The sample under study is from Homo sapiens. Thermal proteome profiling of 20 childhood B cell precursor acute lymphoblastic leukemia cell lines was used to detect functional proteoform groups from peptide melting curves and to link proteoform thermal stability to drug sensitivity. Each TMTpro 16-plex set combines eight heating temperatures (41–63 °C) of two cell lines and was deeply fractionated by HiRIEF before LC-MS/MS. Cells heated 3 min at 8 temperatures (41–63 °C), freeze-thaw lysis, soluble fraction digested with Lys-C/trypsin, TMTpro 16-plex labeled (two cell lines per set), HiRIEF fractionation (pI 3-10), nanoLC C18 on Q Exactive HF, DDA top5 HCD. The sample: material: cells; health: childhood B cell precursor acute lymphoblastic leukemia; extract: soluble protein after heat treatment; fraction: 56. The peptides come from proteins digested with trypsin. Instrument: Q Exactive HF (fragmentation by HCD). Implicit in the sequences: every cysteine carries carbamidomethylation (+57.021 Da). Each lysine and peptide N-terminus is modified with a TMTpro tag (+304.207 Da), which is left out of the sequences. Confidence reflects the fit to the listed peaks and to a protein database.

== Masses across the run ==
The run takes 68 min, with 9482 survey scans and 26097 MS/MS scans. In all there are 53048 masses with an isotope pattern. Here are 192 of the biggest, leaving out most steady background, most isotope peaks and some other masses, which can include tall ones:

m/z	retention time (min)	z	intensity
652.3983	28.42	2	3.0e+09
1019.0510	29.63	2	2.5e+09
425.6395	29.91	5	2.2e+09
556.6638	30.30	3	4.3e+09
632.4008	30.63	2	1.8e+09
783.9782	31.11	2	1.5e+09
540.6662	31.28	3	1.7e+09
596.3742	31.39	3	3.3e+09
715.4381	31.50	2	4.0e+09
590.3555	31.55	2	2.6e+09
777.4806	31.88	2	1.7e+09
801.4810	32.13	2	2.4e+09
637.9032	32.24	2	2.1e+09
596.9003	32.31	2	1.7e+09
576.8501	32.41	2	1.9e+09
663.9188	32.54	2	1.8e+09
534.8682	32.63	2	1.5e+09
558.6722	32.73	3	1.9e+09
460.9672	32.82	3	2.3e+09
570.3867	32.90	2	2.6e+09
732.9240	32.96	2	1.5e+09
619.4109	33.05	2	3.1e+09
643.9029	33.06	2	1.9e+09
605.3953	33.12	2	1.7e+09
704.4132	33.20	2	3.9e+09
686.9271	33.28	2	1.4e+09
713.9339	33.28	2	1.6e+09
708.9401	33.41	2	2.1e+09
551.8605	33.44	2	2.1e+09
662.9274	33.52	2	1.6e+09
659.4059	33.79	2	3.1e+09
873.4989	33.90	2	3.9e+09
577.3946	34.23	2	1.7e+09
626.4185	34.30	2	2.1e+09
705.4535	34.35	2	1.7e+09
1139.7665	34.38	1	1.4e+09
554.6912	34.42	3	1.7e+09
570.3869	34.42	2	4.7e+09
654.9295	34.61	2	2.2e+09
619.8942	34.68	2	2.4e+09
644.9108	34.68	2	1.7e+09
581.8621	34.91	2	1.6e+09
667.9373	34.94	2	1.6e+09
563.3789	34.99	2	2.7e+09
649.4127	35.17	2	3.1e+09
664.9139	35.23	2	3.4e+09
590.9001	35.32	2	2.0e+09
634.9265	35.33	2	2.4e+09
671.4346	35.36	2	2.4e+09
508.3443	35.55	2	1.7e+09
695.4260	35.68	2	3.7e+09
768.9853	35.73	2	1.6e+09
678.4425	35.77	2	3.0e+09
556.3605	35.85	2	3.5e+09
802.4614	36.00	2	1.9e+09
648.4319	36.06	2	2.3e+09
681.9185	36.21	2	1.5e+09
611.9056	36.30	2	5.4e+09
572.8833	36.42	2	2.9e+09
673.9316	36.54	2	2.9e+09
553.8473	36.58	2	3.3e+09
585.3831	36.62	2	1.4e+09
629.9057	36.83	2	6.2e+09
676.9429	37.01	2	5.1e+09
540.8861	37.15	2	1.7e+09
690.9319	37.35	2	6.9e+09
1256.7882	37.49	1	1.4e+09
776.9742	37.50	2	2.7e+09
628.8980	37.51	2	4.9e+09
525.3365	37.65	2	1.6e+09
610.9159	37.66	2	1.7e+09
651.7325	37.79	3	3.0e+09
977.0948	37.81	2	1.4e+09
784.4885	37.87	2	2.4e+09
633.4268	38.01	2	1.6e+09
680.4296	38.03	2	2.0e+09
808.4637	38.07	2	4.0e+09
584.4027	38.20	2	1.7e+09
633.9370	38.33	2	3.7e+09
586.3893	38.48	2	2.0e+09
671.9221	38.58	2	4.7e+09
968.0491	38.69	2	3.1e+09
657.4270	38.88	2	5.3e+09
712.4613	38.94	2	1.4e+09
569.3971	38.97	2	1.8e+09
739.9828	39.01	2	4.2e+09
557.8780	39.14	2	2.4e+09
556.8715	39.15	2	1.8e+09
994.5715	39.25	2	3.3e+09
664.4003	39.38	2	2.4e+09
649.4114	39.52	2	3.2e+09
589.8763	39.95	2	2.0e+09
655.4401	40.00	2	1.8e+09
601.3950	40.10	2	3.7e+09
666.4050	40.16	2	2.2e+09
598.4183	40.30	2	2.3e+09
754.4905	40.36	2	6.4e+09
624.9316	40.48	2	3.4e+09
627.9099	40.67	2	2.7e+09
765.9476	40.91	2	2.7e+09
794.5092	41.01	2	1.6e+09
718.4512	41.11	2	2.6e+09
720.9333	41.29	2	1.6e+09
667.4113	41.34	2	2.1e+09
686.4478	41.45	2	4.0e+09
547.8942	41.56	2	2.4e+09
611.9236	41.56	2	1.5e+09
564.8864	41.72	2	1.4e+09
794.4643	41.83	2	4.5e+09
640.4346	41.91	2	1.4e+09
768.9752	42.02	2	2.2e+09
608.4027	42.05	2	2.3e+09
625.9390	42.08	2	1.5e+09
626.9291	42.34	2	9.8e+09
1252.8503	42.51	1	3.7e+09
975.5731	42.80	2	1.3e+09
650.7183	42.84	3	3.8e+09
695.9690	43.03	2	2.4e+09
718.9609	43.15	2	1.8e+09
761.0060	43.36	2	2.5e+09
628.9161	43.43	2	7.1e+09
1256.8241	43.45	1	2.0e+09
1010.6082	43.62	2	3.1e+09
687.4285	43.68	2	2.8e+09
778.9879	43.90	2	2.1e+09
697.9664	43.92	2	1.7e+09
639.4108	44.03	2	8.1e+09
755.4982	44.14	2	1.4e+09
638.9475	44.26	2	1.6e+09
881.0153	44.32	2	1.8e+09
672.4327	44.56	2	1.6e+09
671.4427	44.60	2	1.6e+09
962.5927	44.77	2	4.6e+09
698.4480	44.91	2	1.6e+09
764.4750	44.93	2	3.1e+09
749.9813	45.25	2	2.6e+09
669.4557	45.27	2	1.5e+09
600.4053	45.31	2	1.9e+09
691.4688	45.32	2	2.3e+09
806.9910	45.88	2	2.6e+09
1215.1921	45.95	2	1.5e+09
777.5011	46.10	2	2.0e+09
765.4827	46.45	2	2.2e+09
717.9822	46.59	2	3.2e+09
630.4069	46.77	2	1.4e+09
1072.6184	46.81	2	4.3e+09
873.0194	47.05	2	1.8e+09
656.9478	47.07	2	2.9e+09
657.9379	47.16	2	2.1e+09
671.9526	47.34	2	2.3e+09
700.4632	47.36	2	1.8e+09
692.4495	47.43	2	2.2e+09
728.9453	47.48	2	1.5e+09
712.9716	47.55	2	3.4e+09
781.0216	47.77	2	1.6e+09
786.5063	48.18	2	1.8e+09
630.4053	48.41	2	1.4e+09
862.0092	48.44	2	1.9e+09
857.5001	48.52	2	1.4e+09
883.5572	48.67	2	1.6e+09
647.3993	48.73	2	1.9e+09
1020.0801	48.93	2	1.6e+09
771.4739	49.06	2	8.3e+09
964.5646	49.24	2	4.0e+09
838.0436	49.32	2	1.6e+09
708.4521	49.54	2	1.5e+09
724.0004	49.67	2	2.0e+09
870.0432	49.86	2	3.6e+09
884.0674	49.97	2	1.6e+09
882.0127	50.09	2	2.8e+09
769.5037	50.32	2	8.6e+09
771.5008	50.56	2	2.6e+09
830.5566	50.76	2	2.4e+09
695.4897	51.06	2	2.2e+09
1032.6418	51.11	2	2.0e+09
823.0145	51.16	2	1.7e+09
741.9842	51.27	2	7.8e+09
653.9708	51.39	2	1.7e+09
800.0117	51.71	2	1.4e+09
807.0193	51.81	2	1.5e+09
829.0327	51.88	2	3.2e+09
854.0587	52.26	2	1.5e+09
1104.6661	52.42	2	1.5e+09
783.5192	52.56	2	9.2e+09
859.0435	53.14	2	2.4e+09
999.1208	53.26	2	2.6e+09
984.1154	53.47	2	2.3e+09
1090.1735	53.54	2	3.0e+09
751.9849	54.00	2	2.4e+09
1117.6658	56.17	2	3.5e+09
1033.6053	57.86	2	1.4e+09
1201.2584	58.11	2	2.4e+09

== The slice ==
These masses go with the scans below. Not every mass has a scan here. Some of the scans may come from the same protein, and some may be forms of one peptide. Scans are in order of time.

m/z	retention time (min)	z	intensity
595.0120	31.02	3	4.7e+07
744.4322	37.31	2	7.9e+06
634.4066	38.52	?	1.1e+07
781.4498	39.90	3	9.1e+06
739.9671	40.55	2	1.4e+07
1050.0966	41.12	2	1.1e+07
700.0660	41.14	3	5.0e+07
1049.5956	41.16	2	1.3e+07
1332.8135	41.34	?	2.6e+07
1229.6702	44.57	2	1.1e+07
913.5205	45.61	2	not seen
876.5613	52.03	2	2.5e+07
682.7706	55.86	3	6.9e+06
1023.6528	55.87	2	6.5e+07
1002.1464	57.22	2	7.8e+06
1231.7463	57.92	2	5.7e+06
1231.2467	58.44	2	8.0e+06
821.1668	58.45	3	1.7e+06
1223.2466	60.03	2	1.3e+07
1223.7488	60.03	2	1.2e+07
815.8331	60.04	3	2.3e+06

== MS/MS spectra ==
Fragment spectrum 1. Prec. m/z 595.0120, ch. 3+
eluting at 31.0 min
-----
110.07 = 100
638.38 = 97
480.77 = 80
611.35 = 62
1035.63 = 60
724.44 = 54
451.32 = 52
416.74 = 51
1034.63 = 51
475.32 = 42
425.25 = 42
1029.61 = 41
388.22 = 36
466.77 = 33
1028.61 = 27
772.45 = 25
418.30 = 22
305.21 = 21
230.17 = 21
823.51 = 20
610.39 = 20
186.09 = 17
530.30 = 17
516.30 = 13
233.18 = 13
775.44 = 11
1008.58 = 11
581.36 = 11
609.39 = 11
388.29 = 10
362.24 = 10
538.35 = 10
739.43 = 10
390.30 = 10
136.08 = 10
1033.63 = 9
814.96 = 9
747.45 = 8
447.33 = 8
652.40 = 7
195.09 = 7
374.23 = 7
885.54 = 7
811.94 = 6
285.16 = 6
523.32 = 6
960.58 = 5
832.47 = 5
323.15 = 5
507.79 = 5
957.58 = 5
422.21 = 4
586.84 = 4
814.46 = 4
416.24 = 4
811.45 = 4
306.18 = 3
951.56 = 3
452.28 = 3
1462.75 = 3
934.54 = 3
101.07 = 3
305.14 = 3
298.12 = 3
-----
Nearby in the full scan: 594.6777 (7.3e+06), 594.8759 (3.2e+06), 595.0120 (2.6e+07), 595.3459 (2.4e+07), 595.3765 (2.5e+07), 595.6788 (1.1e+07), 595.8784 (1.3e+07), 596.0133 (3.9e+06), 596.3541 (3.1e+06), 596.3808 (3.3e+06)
Putative peptide: GLYHGQVLCK, 99%
From: Trifunctional enzyme subunit alpha, mitochondrial (HADHA, P40939)
Annotation:
101.07 → imm(Q)
110.07 → imm(H)
136.08 → imm(Y)
186.09 → internal GQ
195.09 → internal HG
285.16 → internal GQV
305.21 → cleaved tag
306.18 → y2^2
323.15 → internal HGQ
362.24 → b1
388.22 → b4^2
416.74 → b5^2
422.21 → internal HGQV
447.33 → a2
451.32 → y1
475.32 → b2
480.77 → b6^2
530.30 → b7^2
586.84 → b8^2
610.39 → a3
611.35 → y2
638.38 → b3
724.44 → y3
747.45 → a4
775.44 → b4
814.46 → b5-H2O
823.51 → y4
832.47 → b5
934.54 → y5-NH3
951.56 → y5
1008.58 → y6

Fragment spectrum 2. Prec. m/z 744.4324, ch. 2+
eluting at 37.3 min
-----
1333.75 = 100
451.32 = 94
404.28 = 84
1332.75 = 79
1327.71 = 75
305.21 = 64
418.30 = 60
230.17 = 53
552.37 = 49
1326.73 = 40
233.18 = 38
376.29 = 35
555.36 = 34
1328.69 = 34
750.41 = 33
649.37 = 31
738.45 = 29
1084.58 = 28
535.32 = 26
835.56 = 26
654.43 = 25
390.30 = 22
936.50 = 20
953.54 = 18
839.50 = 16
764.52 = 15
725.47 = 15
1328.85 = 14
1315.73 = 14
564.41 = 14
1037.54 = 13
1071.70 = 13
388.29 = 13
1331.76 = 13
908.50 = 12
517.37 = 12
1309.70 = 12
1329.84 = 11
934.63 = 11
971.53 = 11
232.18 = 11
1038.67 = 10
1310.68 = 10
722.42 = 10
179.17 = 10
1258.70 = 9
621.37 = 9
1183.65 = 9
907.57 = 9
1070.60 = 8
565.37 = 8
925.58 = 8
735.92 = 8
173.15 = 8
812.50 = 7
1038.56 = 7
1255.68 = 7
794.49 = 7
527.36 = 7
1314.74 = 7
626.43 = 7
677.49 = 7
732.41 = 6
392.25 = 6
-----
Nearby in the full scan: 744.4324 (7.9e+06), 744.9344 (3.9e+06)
Putative peptide: VMNTWTK, 99%
From: Puromycin-sensitive aminopeptidase (NPEPPS, P55786)
Annotation:
305.21 → cleaved tag
376.29 → a1
404.28 → b1
451.32 → y1
535.32 → b2
552.37 → y2
621.37 → a3
649.37 → b3
722.42 → a4
732.41 → b4-H2O
735.92 → prec-NH3^2
738.45 → y3
750.41 → b4
839.50 → y4
908.50 → a5
936.50 → b5
953.54 → y5
1037.54 → b6
1084.58 → y6

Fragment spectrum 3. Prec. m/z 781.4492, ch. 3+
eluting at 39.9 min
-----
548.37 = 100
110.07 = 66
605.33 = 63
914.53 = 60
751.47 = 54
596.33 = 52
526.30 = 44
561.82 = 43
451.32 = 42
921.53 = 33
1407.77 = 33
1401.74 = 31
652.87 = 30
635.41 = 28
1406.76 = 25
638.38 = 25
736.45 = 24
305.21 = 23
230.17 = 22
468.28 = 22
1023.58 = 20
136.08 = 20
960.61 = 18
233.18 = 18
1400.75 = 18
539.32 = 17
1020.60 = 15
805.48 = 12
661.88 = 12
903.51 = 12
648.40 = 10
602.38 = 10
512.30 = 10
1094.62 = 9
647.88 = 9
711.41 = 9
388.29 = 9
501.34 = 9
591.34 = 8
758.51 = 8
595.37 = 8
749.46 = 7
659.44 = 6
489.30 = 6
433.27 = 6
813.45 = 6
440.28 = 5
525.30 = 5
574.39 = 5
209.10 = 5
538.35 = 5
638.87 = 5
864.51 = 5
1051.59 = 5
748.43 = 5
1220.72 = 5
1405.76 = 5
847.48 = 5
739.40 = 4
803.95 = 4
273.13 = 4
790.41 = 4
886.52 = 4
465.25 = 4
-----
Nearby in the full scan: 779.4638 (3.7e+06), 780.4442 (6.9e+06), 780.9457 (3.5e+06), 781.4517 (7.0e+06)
Putative peptide: YGLIYHASLVGQTSPK, 99%
From: Nucleolar protein 58 (NOP58, Q9Y2X3)
Annotation:
110.07 → imm(H)
136.08 → imm(Y)
209.10 → internal HA
305.21 → cleaved tag
440.28 → a1
451.32 → y1
468.28 → b1
525.30 → b2
526.30 → b6^2
548.37 → y2
561.82 → b7^2
596.33 → b8-H2O^2
605.33 → b8^2
635.41 → y3
638.38 → b3
652.87 → b9-H2O^2
661.88 → b9^2
711.41 → b10^2
736.45 → y4
751.47 → b4
803.95 → b12^2
847.48 → y5-NH3
864.51 → y5
914.53 → b5
921.53 → y6
1020.60 → y7
1051.59 → b6
1220.72 → y9

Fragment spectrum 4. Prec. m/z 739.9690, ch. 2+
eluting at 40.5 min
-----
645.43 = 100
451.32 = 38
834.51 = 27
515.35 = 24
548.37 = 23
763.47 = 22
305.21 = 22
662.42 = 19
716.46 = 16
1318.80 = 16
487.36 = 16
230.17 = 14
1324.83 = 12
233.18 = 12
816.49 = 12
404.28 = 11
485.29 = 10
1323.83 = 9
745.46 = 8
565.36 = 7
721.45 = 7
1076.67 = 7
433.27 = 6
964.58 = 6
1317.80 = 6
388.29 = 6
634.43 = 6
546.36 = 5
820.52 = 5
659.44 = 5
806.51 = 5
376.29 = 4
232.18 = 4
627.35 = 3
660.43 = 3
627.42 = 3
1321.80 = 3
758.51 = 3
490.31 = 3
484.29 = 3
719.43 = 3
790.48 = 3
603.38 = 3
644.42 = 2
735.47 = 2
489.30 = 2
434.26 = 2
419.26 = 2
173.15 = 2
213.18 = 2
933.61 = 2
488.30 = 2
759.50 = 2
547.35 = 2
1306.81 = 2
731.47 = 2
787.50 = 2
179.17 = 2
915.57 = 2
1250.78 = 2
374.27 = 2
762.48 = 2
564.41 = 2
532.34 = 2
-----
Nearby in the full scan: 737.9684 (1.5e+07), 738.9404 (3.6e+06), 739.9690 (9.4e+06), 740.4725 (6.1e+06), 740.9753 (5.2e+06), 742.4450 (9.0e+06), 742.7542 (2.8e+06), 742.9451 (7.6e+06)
Putative peptide: not identified

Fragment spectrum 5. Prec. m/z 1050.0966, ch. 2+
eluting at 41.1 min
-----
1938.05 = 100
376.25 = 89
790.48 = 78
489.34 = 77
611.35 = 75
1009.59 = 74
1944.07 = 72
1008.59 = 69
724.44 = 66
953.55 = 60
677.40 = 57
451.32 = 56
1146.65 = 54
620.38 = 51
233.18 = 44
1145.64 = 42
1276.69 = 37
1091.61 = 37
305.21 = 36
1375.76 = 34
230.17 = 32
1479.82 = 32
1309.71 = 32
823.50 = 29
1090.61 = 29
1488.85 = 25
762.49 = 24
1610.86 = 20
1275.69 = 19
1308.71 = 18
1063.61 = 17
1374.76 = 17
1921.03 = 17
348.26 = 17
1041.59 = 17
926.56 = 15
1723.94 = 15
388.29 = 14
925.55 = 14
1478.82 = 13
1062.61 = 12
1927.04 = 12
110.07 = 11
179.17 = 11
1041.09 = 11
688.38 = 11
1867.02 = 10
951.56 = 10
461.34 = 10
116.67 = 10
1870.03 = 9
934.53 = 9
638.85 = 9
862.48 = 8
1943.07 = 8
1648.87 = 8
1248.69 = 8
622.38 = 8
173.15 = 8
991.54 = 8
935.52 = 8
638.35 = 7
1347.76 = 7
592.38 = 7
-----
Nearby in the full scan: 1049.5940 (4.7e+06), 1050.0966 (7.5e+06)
Putative peptide: ALMGLYHGQVLCK as its M+1 isotope, 99%
From: Trifunctional enzyme subunit alpha, mitochondrial (HADHA, P40939)
Annotation:
110.07 → imm(H)
305.21 → cleaved tag
348.26 → a1
376.25 → b1
451.32 → y1
461.34 → a2
489.34 → b2
592.38 → a3
611.35 → y2
620.38 → b3
638.35 → b9^2
638.85 → b9^2 isotope
677.40 → b4
724.44 → y3
762.49 → a5
790.48 → b5
823.50 → y4
925.55 → a6
926.56 → a6 isotope
934.53 → y5-NH3
951.56 → y5
953.55 → b6
1008.59 → y6
1009.59 → y6 isotope
1041.09 → prec-NH3^2
1041.59 → prec-NH3^2 isotope
1062.61 → a7
1063.61 → a7 isotope
1090.61 → b7
1091.61 → b7 isotope
1145.64 → y7
1146.65 → y7 isotope
1275.69 → b9
1276.69 → b9 isotope
1308.71 → y8
1309.71 → y8 isotope
1374.76 → b10
1375.76 → b10 isotope
1478.82 → y10
1479.82 → y10 isotope

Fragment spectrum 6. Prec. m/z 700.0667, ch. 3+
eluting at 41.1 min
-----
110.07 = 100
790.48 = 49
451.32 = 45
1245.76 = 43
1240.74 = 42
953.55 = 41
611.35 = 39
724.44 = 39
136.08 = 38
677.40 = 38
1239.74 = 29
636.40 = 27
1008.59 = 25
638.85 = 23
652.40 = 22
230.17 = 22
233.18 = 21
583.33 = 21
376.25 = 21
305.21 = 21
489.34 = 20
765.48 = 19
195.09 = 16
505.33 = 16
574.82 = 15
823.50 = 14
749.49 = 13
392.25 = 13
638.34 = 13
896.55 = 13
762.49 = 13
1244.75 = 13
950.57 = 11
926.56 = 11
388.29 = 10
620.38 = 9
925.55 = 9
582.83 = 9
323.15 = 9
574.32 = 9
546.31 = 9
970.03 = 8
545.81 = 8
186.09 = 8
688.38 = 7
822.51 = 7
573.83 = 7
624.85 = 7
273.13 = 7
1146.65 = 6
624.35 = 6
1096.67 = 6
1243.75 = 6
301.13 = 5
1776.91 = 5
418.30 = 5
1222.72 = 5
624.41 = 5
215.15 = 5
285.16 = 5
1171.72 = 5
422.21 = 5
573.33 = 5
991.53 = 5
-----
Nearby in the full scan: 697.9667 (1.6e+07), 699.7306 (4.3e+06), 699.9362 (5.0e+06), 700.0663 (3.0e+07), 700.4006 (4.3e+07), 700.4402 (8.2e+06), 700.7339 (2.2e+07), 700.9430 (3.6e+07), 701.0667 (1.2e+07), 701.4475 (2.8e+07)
Compared with scan 1, this peptide measures about 315.16 Da heavier. Recurring here: that scan's y1, y2, y3, y4 and y6. Moved by the same mass, divided by the ion's charge: that scan's b1 to 677.40 (b4 here), b2 to 790.48 (b5 here), b3 to 953.55 (b6 here), b4^2 to 545.81 (b7^2 here), b5^2 to 574.32 (b8^2 here).
Putative peptide: ALMGLYHGQVLCK, 99%
From: Trifunctional enzyme subunit alpha, mitochondrial (HADHA, P40939)
Annotation:
110.07 → imm(H)
136.08 → imm(Y)
186.09 → internal GQ
195.09 → internal HG
273.13 → internal YH-CO
285.16 → internal GQV
301.13 → internal YH
305.21 → cleaved tag
323.15 → internal HGQ
376.25 → b1
422.21 → internal HGQV
451.32 → y1
489.34 → b2
545.81 → b7^2
546.31 → b7^2 isotope
573.33 → y7^2
574.32 → b8^2
611.35 → y2
620.38 → b3
638.34 → b9^2
677.40 → b4
724.44 → y3
762.49 → a5
790.48 → b5
823.50 → y4
925.55 → a6
926.56 → a6 isotope
953.55 → b6
1008.59 → y6

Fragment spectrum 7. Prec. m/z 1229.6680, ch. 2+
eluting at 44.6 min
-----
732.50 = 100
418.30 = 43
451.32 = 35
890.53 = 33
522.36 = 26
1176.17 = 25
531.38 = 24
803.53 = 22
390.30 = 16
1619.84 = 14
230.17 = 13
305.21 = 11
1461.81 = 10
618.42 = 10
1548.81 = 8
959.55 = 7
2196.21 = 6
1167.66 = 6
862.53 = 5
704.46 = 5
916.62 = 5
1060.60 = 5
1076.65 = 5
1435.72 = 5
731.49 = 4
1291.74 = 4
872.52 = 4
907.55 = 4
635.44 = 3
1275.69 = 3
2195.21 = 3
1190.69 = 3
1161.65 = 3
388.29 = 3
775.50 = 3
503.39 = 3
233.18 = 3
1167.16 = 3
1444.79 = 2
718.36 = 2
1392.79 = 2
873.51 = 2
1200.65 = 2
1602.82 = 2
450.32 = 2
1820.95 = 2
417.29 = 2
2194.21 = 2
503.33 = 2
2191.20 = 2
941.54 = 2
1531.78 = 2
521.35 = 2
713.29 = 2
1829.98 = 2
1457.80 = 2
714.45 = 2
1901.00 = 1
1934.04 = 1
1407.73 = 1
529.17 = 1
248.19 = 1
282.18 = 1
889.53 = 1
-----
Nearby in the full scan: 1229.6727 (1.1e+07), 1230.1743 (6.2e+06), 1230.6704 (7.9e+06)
Putative peptide: not identified

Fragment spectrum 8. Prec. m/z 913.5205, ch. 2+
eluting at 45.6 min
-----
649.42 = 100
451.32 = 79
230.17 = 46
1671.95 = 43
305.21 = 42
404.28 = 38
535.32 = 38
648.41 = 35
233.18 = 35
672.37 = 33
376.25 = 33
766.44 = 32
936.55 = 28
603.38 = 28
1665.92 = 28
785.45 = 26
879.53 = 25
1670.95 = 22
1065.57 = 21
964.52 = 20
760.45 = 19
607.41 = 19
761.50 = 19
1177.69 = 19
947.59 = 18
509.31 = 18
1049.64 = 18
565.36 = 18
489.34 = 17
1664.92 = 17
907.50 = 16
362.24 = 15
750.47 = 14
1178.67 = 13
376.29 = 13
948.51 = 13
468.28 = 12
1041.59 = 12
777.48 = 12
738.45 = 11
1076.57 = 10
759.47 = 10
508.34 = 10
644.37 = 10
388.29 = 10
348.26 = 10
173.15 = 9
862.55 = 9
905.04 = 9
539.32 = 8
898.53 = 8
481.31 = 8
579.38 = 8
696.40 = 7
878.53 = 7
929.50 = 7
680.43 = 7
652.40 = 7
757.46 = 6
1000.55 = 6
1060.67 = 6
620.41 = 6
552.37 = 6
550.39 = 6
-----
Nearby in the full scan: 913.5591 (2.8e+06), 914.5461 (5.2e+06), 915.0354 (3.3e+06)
Putative peptide: GFYIYQE[+14.0157]GVK, 90%
From: Trifunctional enzyme subunit alpha, mitochondrial (HADHA, P40939)
Annotation:
305.21 → cleaved tag
362.24 → b1
451.32 → y1
481.31 → a2
509.31 → b2
550.39 → y2
607.41 → y3
644.37 → a3
672.37 → b3
750.47 → y4
757.46 → a4
785.45 → b4
878.53 → y5
1041.59 → y6
1076.57 → b6

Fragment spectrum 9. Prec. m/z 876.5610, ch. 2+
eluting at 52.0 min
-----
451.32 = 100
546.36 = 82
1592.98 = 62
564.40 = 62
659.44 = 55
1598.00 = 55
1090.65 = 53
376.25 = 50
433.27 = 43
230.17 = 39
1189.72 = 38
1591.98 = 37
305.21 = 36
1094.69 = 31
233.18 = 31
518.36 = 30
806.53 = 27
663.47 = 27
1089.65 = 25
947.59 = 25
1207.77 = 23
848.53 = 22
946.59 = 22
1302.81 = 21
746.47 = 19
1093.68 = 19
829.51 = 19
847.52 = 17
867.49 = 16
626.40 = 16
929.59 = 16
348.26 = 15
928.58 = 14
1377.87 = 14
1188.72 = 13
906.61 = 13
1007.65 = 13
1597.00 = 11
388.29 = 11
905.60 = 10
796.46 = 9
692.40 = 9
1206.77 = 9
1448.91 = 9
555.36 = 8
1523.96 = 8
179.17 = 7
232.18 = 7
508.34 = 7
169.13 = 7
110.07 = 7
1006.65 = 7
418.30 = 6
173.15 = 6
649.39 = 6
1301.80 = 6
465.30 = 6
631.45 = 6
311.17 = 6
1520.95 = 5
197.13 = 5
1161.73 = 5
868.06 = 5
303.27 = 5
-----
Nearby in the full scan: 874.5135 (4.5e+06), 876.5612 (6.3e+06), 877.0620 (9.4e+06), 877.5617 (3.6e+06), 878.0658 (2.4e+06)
Putative peptide: AGIISTVE[+14.0157]VLK, 90%
From: Puromycin-sensitive aminopeptidase (NPEPPS, P55786)
Annotation:
305.21 → cleaved tag
348.26 → a1
376.25 → b1
433.27 → b2
451.32 → y1
518.36 → a3
546.36 → b3
564.40 → y2
631.45 → a4
659.44 → b4
663.47 → y3
746.47 → b5
806.53 → y4
829.51 → b6-H2O
847.52 → b6
868.06 → prec-NH3^2
905.60 → y5
928.58 → b7-H2O
929.59 → b7-H2O isotope
946.59 → b7
947.59 → b7 isotope
1006.65 → y6
1089.65 → b8
1093.68 → y7
1188.72 → b9
1206.77 → y8
1301.80 → b10

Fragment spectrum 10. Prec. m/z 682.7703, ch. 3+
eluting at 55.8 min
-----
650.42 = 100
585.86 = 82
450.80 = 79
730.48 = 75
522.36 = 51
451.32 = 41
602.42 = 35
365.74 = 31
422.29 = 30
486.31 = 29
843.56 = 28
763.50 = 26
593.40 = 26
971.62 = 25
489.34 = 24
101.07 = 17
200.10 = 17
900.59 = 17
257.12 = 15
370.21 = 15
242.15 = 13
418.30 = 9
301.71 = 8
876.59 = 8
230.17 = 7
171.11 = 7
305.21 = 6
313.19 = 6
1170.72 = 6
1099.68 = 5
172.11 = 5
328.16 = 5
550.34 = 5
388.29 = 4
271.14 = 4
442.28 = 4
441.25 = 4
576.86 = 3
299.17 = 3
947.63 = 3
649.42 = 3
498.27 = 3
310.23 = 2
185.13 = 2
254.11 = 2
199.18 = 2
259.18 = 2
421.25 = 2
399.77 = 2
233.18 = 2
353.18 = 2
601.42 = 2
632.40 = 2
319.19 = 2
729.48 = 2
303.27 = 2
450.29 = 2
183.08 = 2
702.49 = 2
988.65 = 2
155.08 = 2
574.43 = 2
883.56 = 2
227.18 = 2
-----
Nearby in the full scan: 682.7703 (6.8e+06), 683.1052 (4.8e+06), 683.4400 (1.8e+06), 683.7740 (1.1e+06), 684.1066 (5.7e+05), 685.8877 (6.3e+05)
Putative peptide: LAIQLGAQALLGAAK, 99%
From: Pyrroline-5-carboxylate reductase 2 (PYCR2, Q96C36)
Annotation:
101.07 → imm(Q)
171.11 → internal LG
172.11 → internal AQ-CO
185.13 → internal AI
199.18 → internal LL-CO
200.10 → internal AQ
227.18 → internal LL
242.15 → internal IQ
257.12 → internal GAQ
271.14 → internal AQA
299.17 → internal QLG
305.21 → cleaved tag
313.19 → internal AIQ
328.16 → internal GAQA
370.21 → internal QLGA
418.30 → b1
451.32 → y1
489.34 → b2
522.36 → y2
574.43 → a3
593.40 → y3
602.42 → b3
632.40 → y4-H2O
650.42 → y4
702.49 → a4
730.48 → b4
763.50 → y5
843.56 → b5
876.59 → y6
883.56 → b6-NH3
900.59 → b6
947.63 → y7
971.62 → b7
1099.68 → b8
1170.72 → b9

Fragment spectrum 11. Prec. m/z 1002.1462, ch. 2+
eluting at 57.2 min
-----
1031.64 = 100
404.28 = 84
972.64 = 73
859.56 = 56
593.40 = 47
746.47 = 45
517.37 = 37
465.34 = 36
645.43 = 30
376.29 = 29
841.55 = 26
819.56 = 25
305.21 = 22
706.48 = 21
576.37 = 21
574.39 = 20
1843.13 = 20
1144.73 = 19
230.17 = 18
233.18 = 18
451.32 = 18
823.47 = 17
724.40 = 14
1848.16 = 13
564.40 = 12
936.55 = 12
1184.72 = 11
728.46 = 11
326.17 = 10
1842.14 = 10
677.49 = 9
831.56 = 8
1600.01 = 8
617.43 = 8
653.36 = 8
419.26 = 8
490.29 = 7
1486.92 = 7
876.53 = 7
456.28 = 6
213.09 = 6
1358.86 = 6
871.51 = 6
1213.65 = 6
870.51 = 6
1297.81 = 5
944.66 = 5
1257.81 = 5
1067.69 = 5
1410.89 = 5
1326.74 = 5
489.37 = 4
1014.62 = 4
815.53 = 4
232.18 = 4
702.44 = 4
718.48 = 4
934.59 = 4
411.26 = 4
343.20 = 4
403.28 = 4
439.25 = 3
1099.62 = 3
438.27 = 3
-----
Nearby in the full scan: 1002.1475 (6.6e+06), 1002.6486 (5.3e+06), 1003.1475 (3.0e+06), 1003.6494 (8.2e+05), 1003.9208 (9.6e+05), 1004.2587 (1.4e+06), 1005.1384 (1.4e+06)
Putative peptide: unknown

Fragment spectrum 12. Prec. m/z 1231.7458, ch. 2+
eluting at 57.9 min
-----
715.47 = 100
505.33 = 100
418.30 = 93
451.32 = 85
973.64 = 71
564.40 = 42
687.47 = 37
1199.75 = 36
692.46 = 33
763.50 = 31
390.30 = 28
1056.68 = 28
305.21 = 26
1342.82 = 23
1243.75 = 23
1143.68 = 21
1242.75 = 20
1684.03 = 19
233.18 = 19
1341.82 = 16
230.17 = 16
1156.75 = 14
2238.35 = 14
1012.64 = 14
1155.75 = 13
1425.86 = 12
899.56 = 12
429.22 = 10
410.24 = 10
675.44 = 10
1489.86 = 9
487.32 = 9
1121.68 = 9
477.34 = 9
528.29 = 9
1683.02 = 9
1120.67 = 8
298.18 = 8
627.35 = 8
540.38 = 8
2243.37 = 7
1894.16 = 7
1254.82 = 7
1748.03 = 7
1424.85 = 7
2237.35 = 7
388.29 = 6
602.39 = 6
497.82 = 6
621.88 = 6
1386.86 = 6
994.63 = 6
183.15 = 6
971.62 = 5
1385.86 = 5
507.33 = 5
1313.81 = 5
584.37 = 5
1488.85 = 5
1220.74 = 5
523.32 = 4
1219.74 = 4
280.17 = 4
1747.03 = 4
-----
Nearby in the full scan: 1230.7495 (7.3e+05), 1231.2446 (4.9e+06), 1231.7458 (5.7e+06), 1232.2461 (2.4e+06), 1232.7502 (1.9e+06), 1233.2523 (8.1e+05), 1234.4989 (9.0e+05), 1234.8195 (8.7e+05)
Putative peptide: LSPLPSLMVVM[+15.9949]PLAQIK as its M+1 isotope, 99%
From: BCAS3 microtubule associated cell migration factor (BCAS3, Q9H6U6)
Annotation:
280.17 → internal SPL-H2O
298.18 → internal SPL
305.21 → cleaved tag
390.30 → a1
410.24 → internal PLAQ
418.30 → b1
429.22 → internal PSLM
451.32 → y1
477.34 → a2
487.32 → b2-H2O
505.33 → b2
523.32 → internal PLAQI
528.29 → internal PSLMV
564.40 → y2
584.37 → b3-H2O
602.39 → b3
627.35 → internal PSLMVV
675.44 → y3-NH3
687.47 → a4
692.46 → y3
715.47 → b4
763.50 → y4
899.56 → b6
973.64 → y6
994.63 → b7-H2O
1012.64 → b7
1056.68 → y7-CH4SO
1120.67 → y7
1121.68 → y7 isotope
1143.68 → b8
1155.75 → y8-CH4SO
1156.75 → y8-CH4SO isotope
1219.74 → y8
1220.74 → y8 isotope
1242.75 → b9
1243.75 → b9 isotope
1254.82 → y9-CH4SO
1313.81 → a10
1341.82 → b10
1342.82 → b10 isotope
1385.86 → y10-CH4SO
1386.86 → y10-CH4SO isotope
1424.85 → b11-CH4SO
1425.86 → b11-CH4SO isotope
1488.85 → b11
1489.86 → b11 isotope
1683.02 → y13-CH4SO
1684.03 → y13-CH4SO isotope
1747.03 → y13
1748.03 → y13 isotope

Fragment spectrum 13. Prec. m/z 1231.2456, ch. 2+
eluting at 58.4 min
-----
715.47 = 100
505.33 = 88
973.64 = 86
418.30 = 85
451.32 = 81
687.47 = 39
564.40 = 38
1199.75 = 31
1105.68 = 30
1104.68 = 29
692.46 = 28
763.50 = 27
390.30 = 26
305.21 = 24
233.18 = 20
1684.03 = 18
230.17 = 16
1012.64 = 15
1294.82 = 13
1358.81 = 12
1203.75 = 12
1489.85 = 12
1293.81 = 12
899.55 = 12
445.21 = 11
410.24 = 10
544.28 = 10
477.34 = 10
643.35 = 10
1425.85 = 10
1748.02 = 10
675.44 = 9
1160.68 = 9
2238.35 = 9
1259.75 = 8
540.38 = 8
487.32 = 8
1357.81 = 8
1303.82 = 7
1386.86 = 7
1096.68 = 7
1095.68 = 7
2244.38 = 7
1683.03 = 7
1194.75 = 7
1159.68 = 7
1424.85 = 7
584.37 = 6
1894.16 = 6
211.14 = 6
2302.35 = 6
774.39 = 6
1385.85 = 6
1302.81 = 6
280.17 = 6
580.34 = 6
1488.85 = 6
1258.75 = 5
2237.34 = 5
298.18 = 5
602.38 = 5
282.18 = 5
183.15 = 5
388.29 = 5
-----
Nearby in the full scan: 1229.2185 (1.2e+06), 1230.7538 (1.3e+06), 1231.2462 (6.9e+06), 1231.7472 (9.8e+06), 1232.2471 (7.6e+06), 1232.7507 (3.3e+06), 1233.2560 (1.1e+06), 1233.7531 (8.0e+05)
Putative peptide: LSPLPSLM[+15.9949]VVMPLAQIK, 99%
From: BCAS3 microtubule associated cell migration factor (BCAS3, Q9H6U6)
Annotation:
183.15 → internal PL-CO
211.14 → internal PL
280.17 → internal SPL-H2O
282.18 → internal PLA
298.18 → internal SPL
305.21 → cleaved tag
390.30 → a1
410.24 → internal PLAQ
418.30 → b1
445.21 → internal PSLM[+15.9949]
451.32 → y1
477.34 → a2
487.32 → b2-H2O
505.33 → b2
544.28 → internal PSLM[+15.9949]V
564.40 → y2
584.37 → b3-H2O
602.38 → b3
643.35 → internal PSLM[+15.9949]VV
675.44 → y3-NH3
687.47 → a4
692.46 → y3
715.47 → b4
763.50 → y4
899.55 → b6
973.64 → y6
1012.64 → b7
1095.68 → b8-CH4SO
1096.68 → b8-CH4SO isotope
1104.68 → y7
1105.68 → y7 isotope
1159.68 → b8
1160.68 → b8 isotope
1194.75 → b9-CH4SO
1203.75 → y8
1258.75 → b9
1293.81 → b10-CH4SO
1294.82 → b10-CH4SO isotope
1302.81 → y9
1303.82 → y9 isotope
1357.81 → b10
1358.81 → b10 isotope
1385.85 → y10-CH4SO
1386.86 → y10-CH4SO isotope
1424.85 → b11-CH4SO
1425.85 → b11-CH4SO isotope
1488.85 → b11
1683.03 → y13-CH4SO

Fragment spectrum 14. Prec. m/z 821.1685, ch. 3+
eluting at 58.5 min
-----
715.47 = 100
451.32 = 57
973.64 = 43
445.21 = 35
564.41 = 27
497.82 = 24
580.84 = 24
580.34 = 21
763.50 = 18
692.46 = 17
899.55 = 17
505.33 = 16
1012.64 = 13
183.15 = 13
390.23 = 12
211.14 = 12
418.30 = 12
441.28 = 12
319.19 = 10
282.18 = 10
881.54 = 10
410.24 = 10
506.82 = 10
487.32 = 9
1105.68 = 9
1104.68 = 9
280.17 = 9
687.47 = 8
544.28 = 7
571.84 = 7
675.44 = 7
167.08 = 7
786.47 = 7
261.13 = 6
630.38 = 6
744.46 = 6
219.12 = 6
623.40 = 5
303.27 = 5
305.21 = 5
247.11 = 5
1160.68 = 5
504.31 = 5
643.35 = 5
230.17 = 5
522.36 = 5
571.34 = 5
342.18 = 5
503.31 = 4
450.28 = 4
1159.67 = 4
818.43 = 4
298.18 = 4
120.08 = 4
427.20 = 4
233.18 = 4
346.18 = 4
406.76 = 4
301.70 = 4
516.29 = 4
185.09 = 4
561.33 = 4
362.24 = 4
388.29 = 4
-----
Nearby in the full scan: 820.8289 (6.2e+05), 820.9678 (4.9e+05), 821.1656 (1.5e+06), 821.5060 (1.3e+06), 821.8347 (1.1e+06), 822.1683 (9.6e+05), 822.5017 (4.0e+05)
Same neutral mass as scan 13, in a different charge state and at about the same time. Recurring here: scan 13's b7, b8, y1, y2, y3, y4, y6 and y7.
Putative peptide: LSPLPSLM[+15.9949]VVMPLAQIK, 99%
From: BCAS3 microtubule associated cell migration factor (BCAS3, Q9H6U6)
Annotation:
167.08 → internal SP-H2O
183.15 → internal PL-CO
185.09 → internal SP
211.14 → internal PL
219.12 → internal M[+15.9949]V-CO
247.11 → internal M[+15.9949]V
261.13 → internal LM[+15.9949]
280.17 → internal SPL-H2O
282.18 → internal PLA
298.18 → internal SPL
305.21 → cleaved tag
342.18 → internal MPL
346.18 → internal M[+15.9949]VV
410.24 → internal PLAQ
418.30 → b1
445.21 → internal PSLM[+15.9949]
451.32 → y1
487.32 → y6^2
505.33 → b2
544.28 → internal PSLM[+15.9949]V
564.41 → y2
643.35 → internal PSLM[+15.9949]VV
675.44 → y3-NH3
687.47 → a4
692.46 → y3
715.47 → b4
763.50 → y4
881.54 → b6-H2O
899.55 → b6
973.64 → y6
1012.64 → b7
1104.68 → y7
1105.68 → y7 isotope
1159.67 → b8
1160.68 → b8 isotope

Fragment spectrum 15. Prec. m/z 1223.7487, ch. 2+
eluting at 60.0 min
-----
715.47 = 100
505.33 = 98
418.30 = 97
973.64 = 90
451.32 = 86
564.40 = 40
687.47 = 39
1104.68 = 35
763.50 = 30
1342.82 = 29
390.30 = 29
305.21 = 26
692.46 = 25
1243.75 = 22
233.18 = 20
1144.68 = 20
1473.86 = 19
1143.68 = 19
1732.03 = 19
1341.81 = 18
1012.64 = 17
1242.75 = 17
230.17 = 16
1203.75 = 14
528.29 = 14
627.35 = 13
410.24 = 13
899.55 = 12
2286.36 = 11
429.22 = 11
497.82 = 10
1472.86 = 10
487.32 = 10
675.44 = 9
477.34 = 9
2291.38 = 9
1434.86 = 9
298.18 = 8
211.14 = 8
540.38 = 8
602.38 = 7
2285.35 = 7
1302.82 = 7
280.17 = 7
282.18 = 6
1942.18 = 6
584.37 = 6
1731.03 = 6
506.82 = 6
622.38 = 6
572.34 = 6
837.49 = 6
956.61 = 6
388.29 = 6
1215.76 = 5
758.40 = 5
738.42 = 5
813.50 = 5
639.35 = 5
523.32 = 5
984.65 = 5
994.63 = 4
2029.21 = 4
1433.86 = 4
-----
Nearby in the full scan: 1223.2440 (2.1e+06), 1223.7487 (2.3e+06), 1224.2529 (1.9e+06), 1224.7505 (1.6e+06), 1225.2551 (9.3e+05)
Putative peptide: LSPLPSLMVVMPLAQIK as its M+1 isotope, 99%
From: BCAS3 microtubule associated cell migration factor (BCAS3, Q9H6U6)
Annotation:
211.14 → internal PL
280.17 → internal SPL-H2O
282.18 → internal PLA
298.18 → internal SPL
305.21 → cleaved tag
390.30 → a1
410.24 → internal PLAQ
418.30 → b1
429.22 → internal PSLM
451.32 → y1
477.34 → a2
487.32 → b2-H2O
505.33 → b2
523.32 → internal PLAQI
528.29 → internal PSLMV
564.40 → y2
584.37 → b3-H2O
602.38 → b3
627.35 → internal PSLMVV
639.35 → internal PLPSLM
675.44 → y3-NH3
687.47 → a4
692.46 → y3
715.47 → b4
763.50 → y4
899.55 → b6
956.61 → y6-NH3
973.64 → y6
984.65 → a7
994.63 → b7-H2O
1012.64 → b7
1104.68 → y7
1143.68 → b8
1144.68 → b8 isotope
1203.75 → y8
1242.75 → b9
1243.75 → b9 isotope
1302.82 → y9
1341.81 → b10
1342.82 → b10 isotope
1433.86 → y10
1434.86 → y10 isotope
1472.86 → b11
1473.86 → b11 isotope
1731.03 → y13
1732.03 → y13 isotope

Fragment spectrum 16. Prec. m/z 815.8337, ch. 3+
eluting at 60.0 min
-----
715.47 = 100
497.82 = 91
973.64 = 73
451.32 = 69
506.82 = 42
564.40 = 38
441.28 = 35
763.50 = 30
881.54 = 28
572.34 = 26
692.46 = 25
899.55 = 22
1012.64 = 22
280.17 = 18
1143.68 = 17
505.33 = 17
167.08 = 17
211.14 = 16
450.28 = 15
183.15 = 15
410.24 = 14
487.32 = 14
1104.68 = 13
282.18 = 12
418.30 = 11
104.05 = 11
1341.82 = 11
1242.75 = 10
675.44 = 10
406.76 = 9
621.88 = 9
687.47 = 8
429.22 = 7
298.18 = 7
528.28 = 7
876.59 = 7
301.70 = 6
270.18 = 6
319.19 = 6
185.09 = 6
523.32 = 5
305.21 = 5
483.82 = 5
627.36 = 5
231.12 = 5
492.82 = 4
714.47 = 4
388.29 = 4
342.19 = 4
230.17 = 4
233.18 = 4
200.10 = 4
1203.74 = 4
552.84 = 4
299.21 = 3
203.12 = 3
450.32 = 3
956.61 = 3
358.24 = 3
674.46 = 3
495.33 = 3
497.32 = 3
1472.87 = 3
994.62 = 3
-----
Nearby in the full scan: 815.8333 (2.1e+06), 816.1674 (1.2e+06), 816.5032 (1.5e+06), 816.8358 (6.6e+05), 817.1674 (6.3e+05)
Against scan 13, this peptide measures about 16.00 Da lighter. The peaks in common include that scan's b7, y1, y2, y3, y4, y6, y7 and y8. Moved by the same mass: that scan's b8 to 1143.68, b9 to 1242.75, b10 to 1341.82.
Putative peptide: LSPLPSLMVVMPLAQIK, 99%
From: BCAS3 microtubule associated cell migration factor (BCAS3, Q9H6U6)
Annotation:
104.05 → imm(M)
167.08 → internal SP-H2O
183.15 → internal PL-CO
185.09 → internal SP
200.10 → internal AQ
203.12 → internal MV-CO
211.14 → internal PL
231.12 → internal MV
280.17 → internal SPL-H2O
282.18 → internal PLA
298.18 → internal SPL
305.21 → cleaved tag
342.19 → internal MPL
410.24 → internal PLAQ
418.30 → b1
429.22 → internal PSLM
451.32 → y1
487.32 → y6^2
505.33 → b2
523.32 → internal PLAQI
528.28 → internal PSLMV
552.84 → y7^2
564.40 → y2
627.36 → internal PSLMVV
675.44 → y3-NH3
687.47 → a4
692.46 → y3
715.47 → b4
763.50 → y4
876.59 → y5
881.54 → b6-H2O
899.55 → b6
956.61 → y6-NH3
973.64 → y6
994.62 → b7-H2O
1012.64 → b7
1104.68 → y7
1143.68 → b8
1203.74 → y8
1242.75 → b9
1341.82 → b10

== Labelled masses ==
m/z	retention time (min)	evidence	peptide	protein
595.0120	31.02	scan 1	GLYHGQVLCK	HADHA
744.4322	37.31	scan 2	VMNTWTK	NPEPPS
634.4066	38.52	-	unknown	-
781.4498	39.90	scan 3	YGLIYHASLVGQTSPK	NOP58
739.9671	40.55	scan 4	unknown	-
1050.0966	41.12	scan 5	ALMGLYHGQVLCK as its M+1 isotope	HADHA
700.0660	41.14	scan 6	ALMGLYHGQVLCK	HADHA
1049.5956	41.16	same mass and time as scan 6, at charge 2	ALMGLYHGQVLCK	HADHA
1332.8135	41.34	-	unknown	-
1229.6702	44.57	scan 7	unknown	-
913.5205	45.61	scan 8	GFYIYQE[+14.0157]GVK	HADHA
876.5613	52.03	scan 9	AGIISTVE[+14.0157]VLK	NPEPPS
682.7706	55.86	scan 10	LAIQLGAQALLGAAK	PYCR2
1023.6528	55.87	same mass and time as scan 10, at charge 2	LAIQLGAQALLGAAK	PYCR2
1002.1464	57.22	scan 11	unknown	-
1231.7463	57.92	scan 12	LSPLPSLMVVM[+15.9949]PLAQIK as its M+1 isotope	BCAS3
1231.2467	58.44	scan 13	LSPLPSLM[+15.9949]VVMPLAQIK	BCAS3
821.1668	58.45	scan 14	LSPLPSLM[+15.9949]VVMPLAQIK	BCAS3
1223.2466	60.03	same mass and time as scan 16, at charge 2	LSPLPSLMVVMPLAQIK	BCAS3
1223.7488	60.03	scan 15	LSPLPSLMVVMPLAQIK as its M+1 isotope	BCAS3
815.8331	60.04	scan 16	LSPLPSLMVVMPLAQIK	BCAS3

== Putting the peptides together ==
- Scans 1, 5, 6 and 8: 3 peptides of Trifunctional enzyme subunit alpha, mitochondrial (HADHA, P40939). These scans cover residues 338-350 and 635-644 of its 763 residues.
- Scans 2 and 9: 2 peptides of Puromycin-sensitive aminopeptidase (NPEPPS, P55786). These scans cover residues 493-499 and 628-638 of its 919 residues.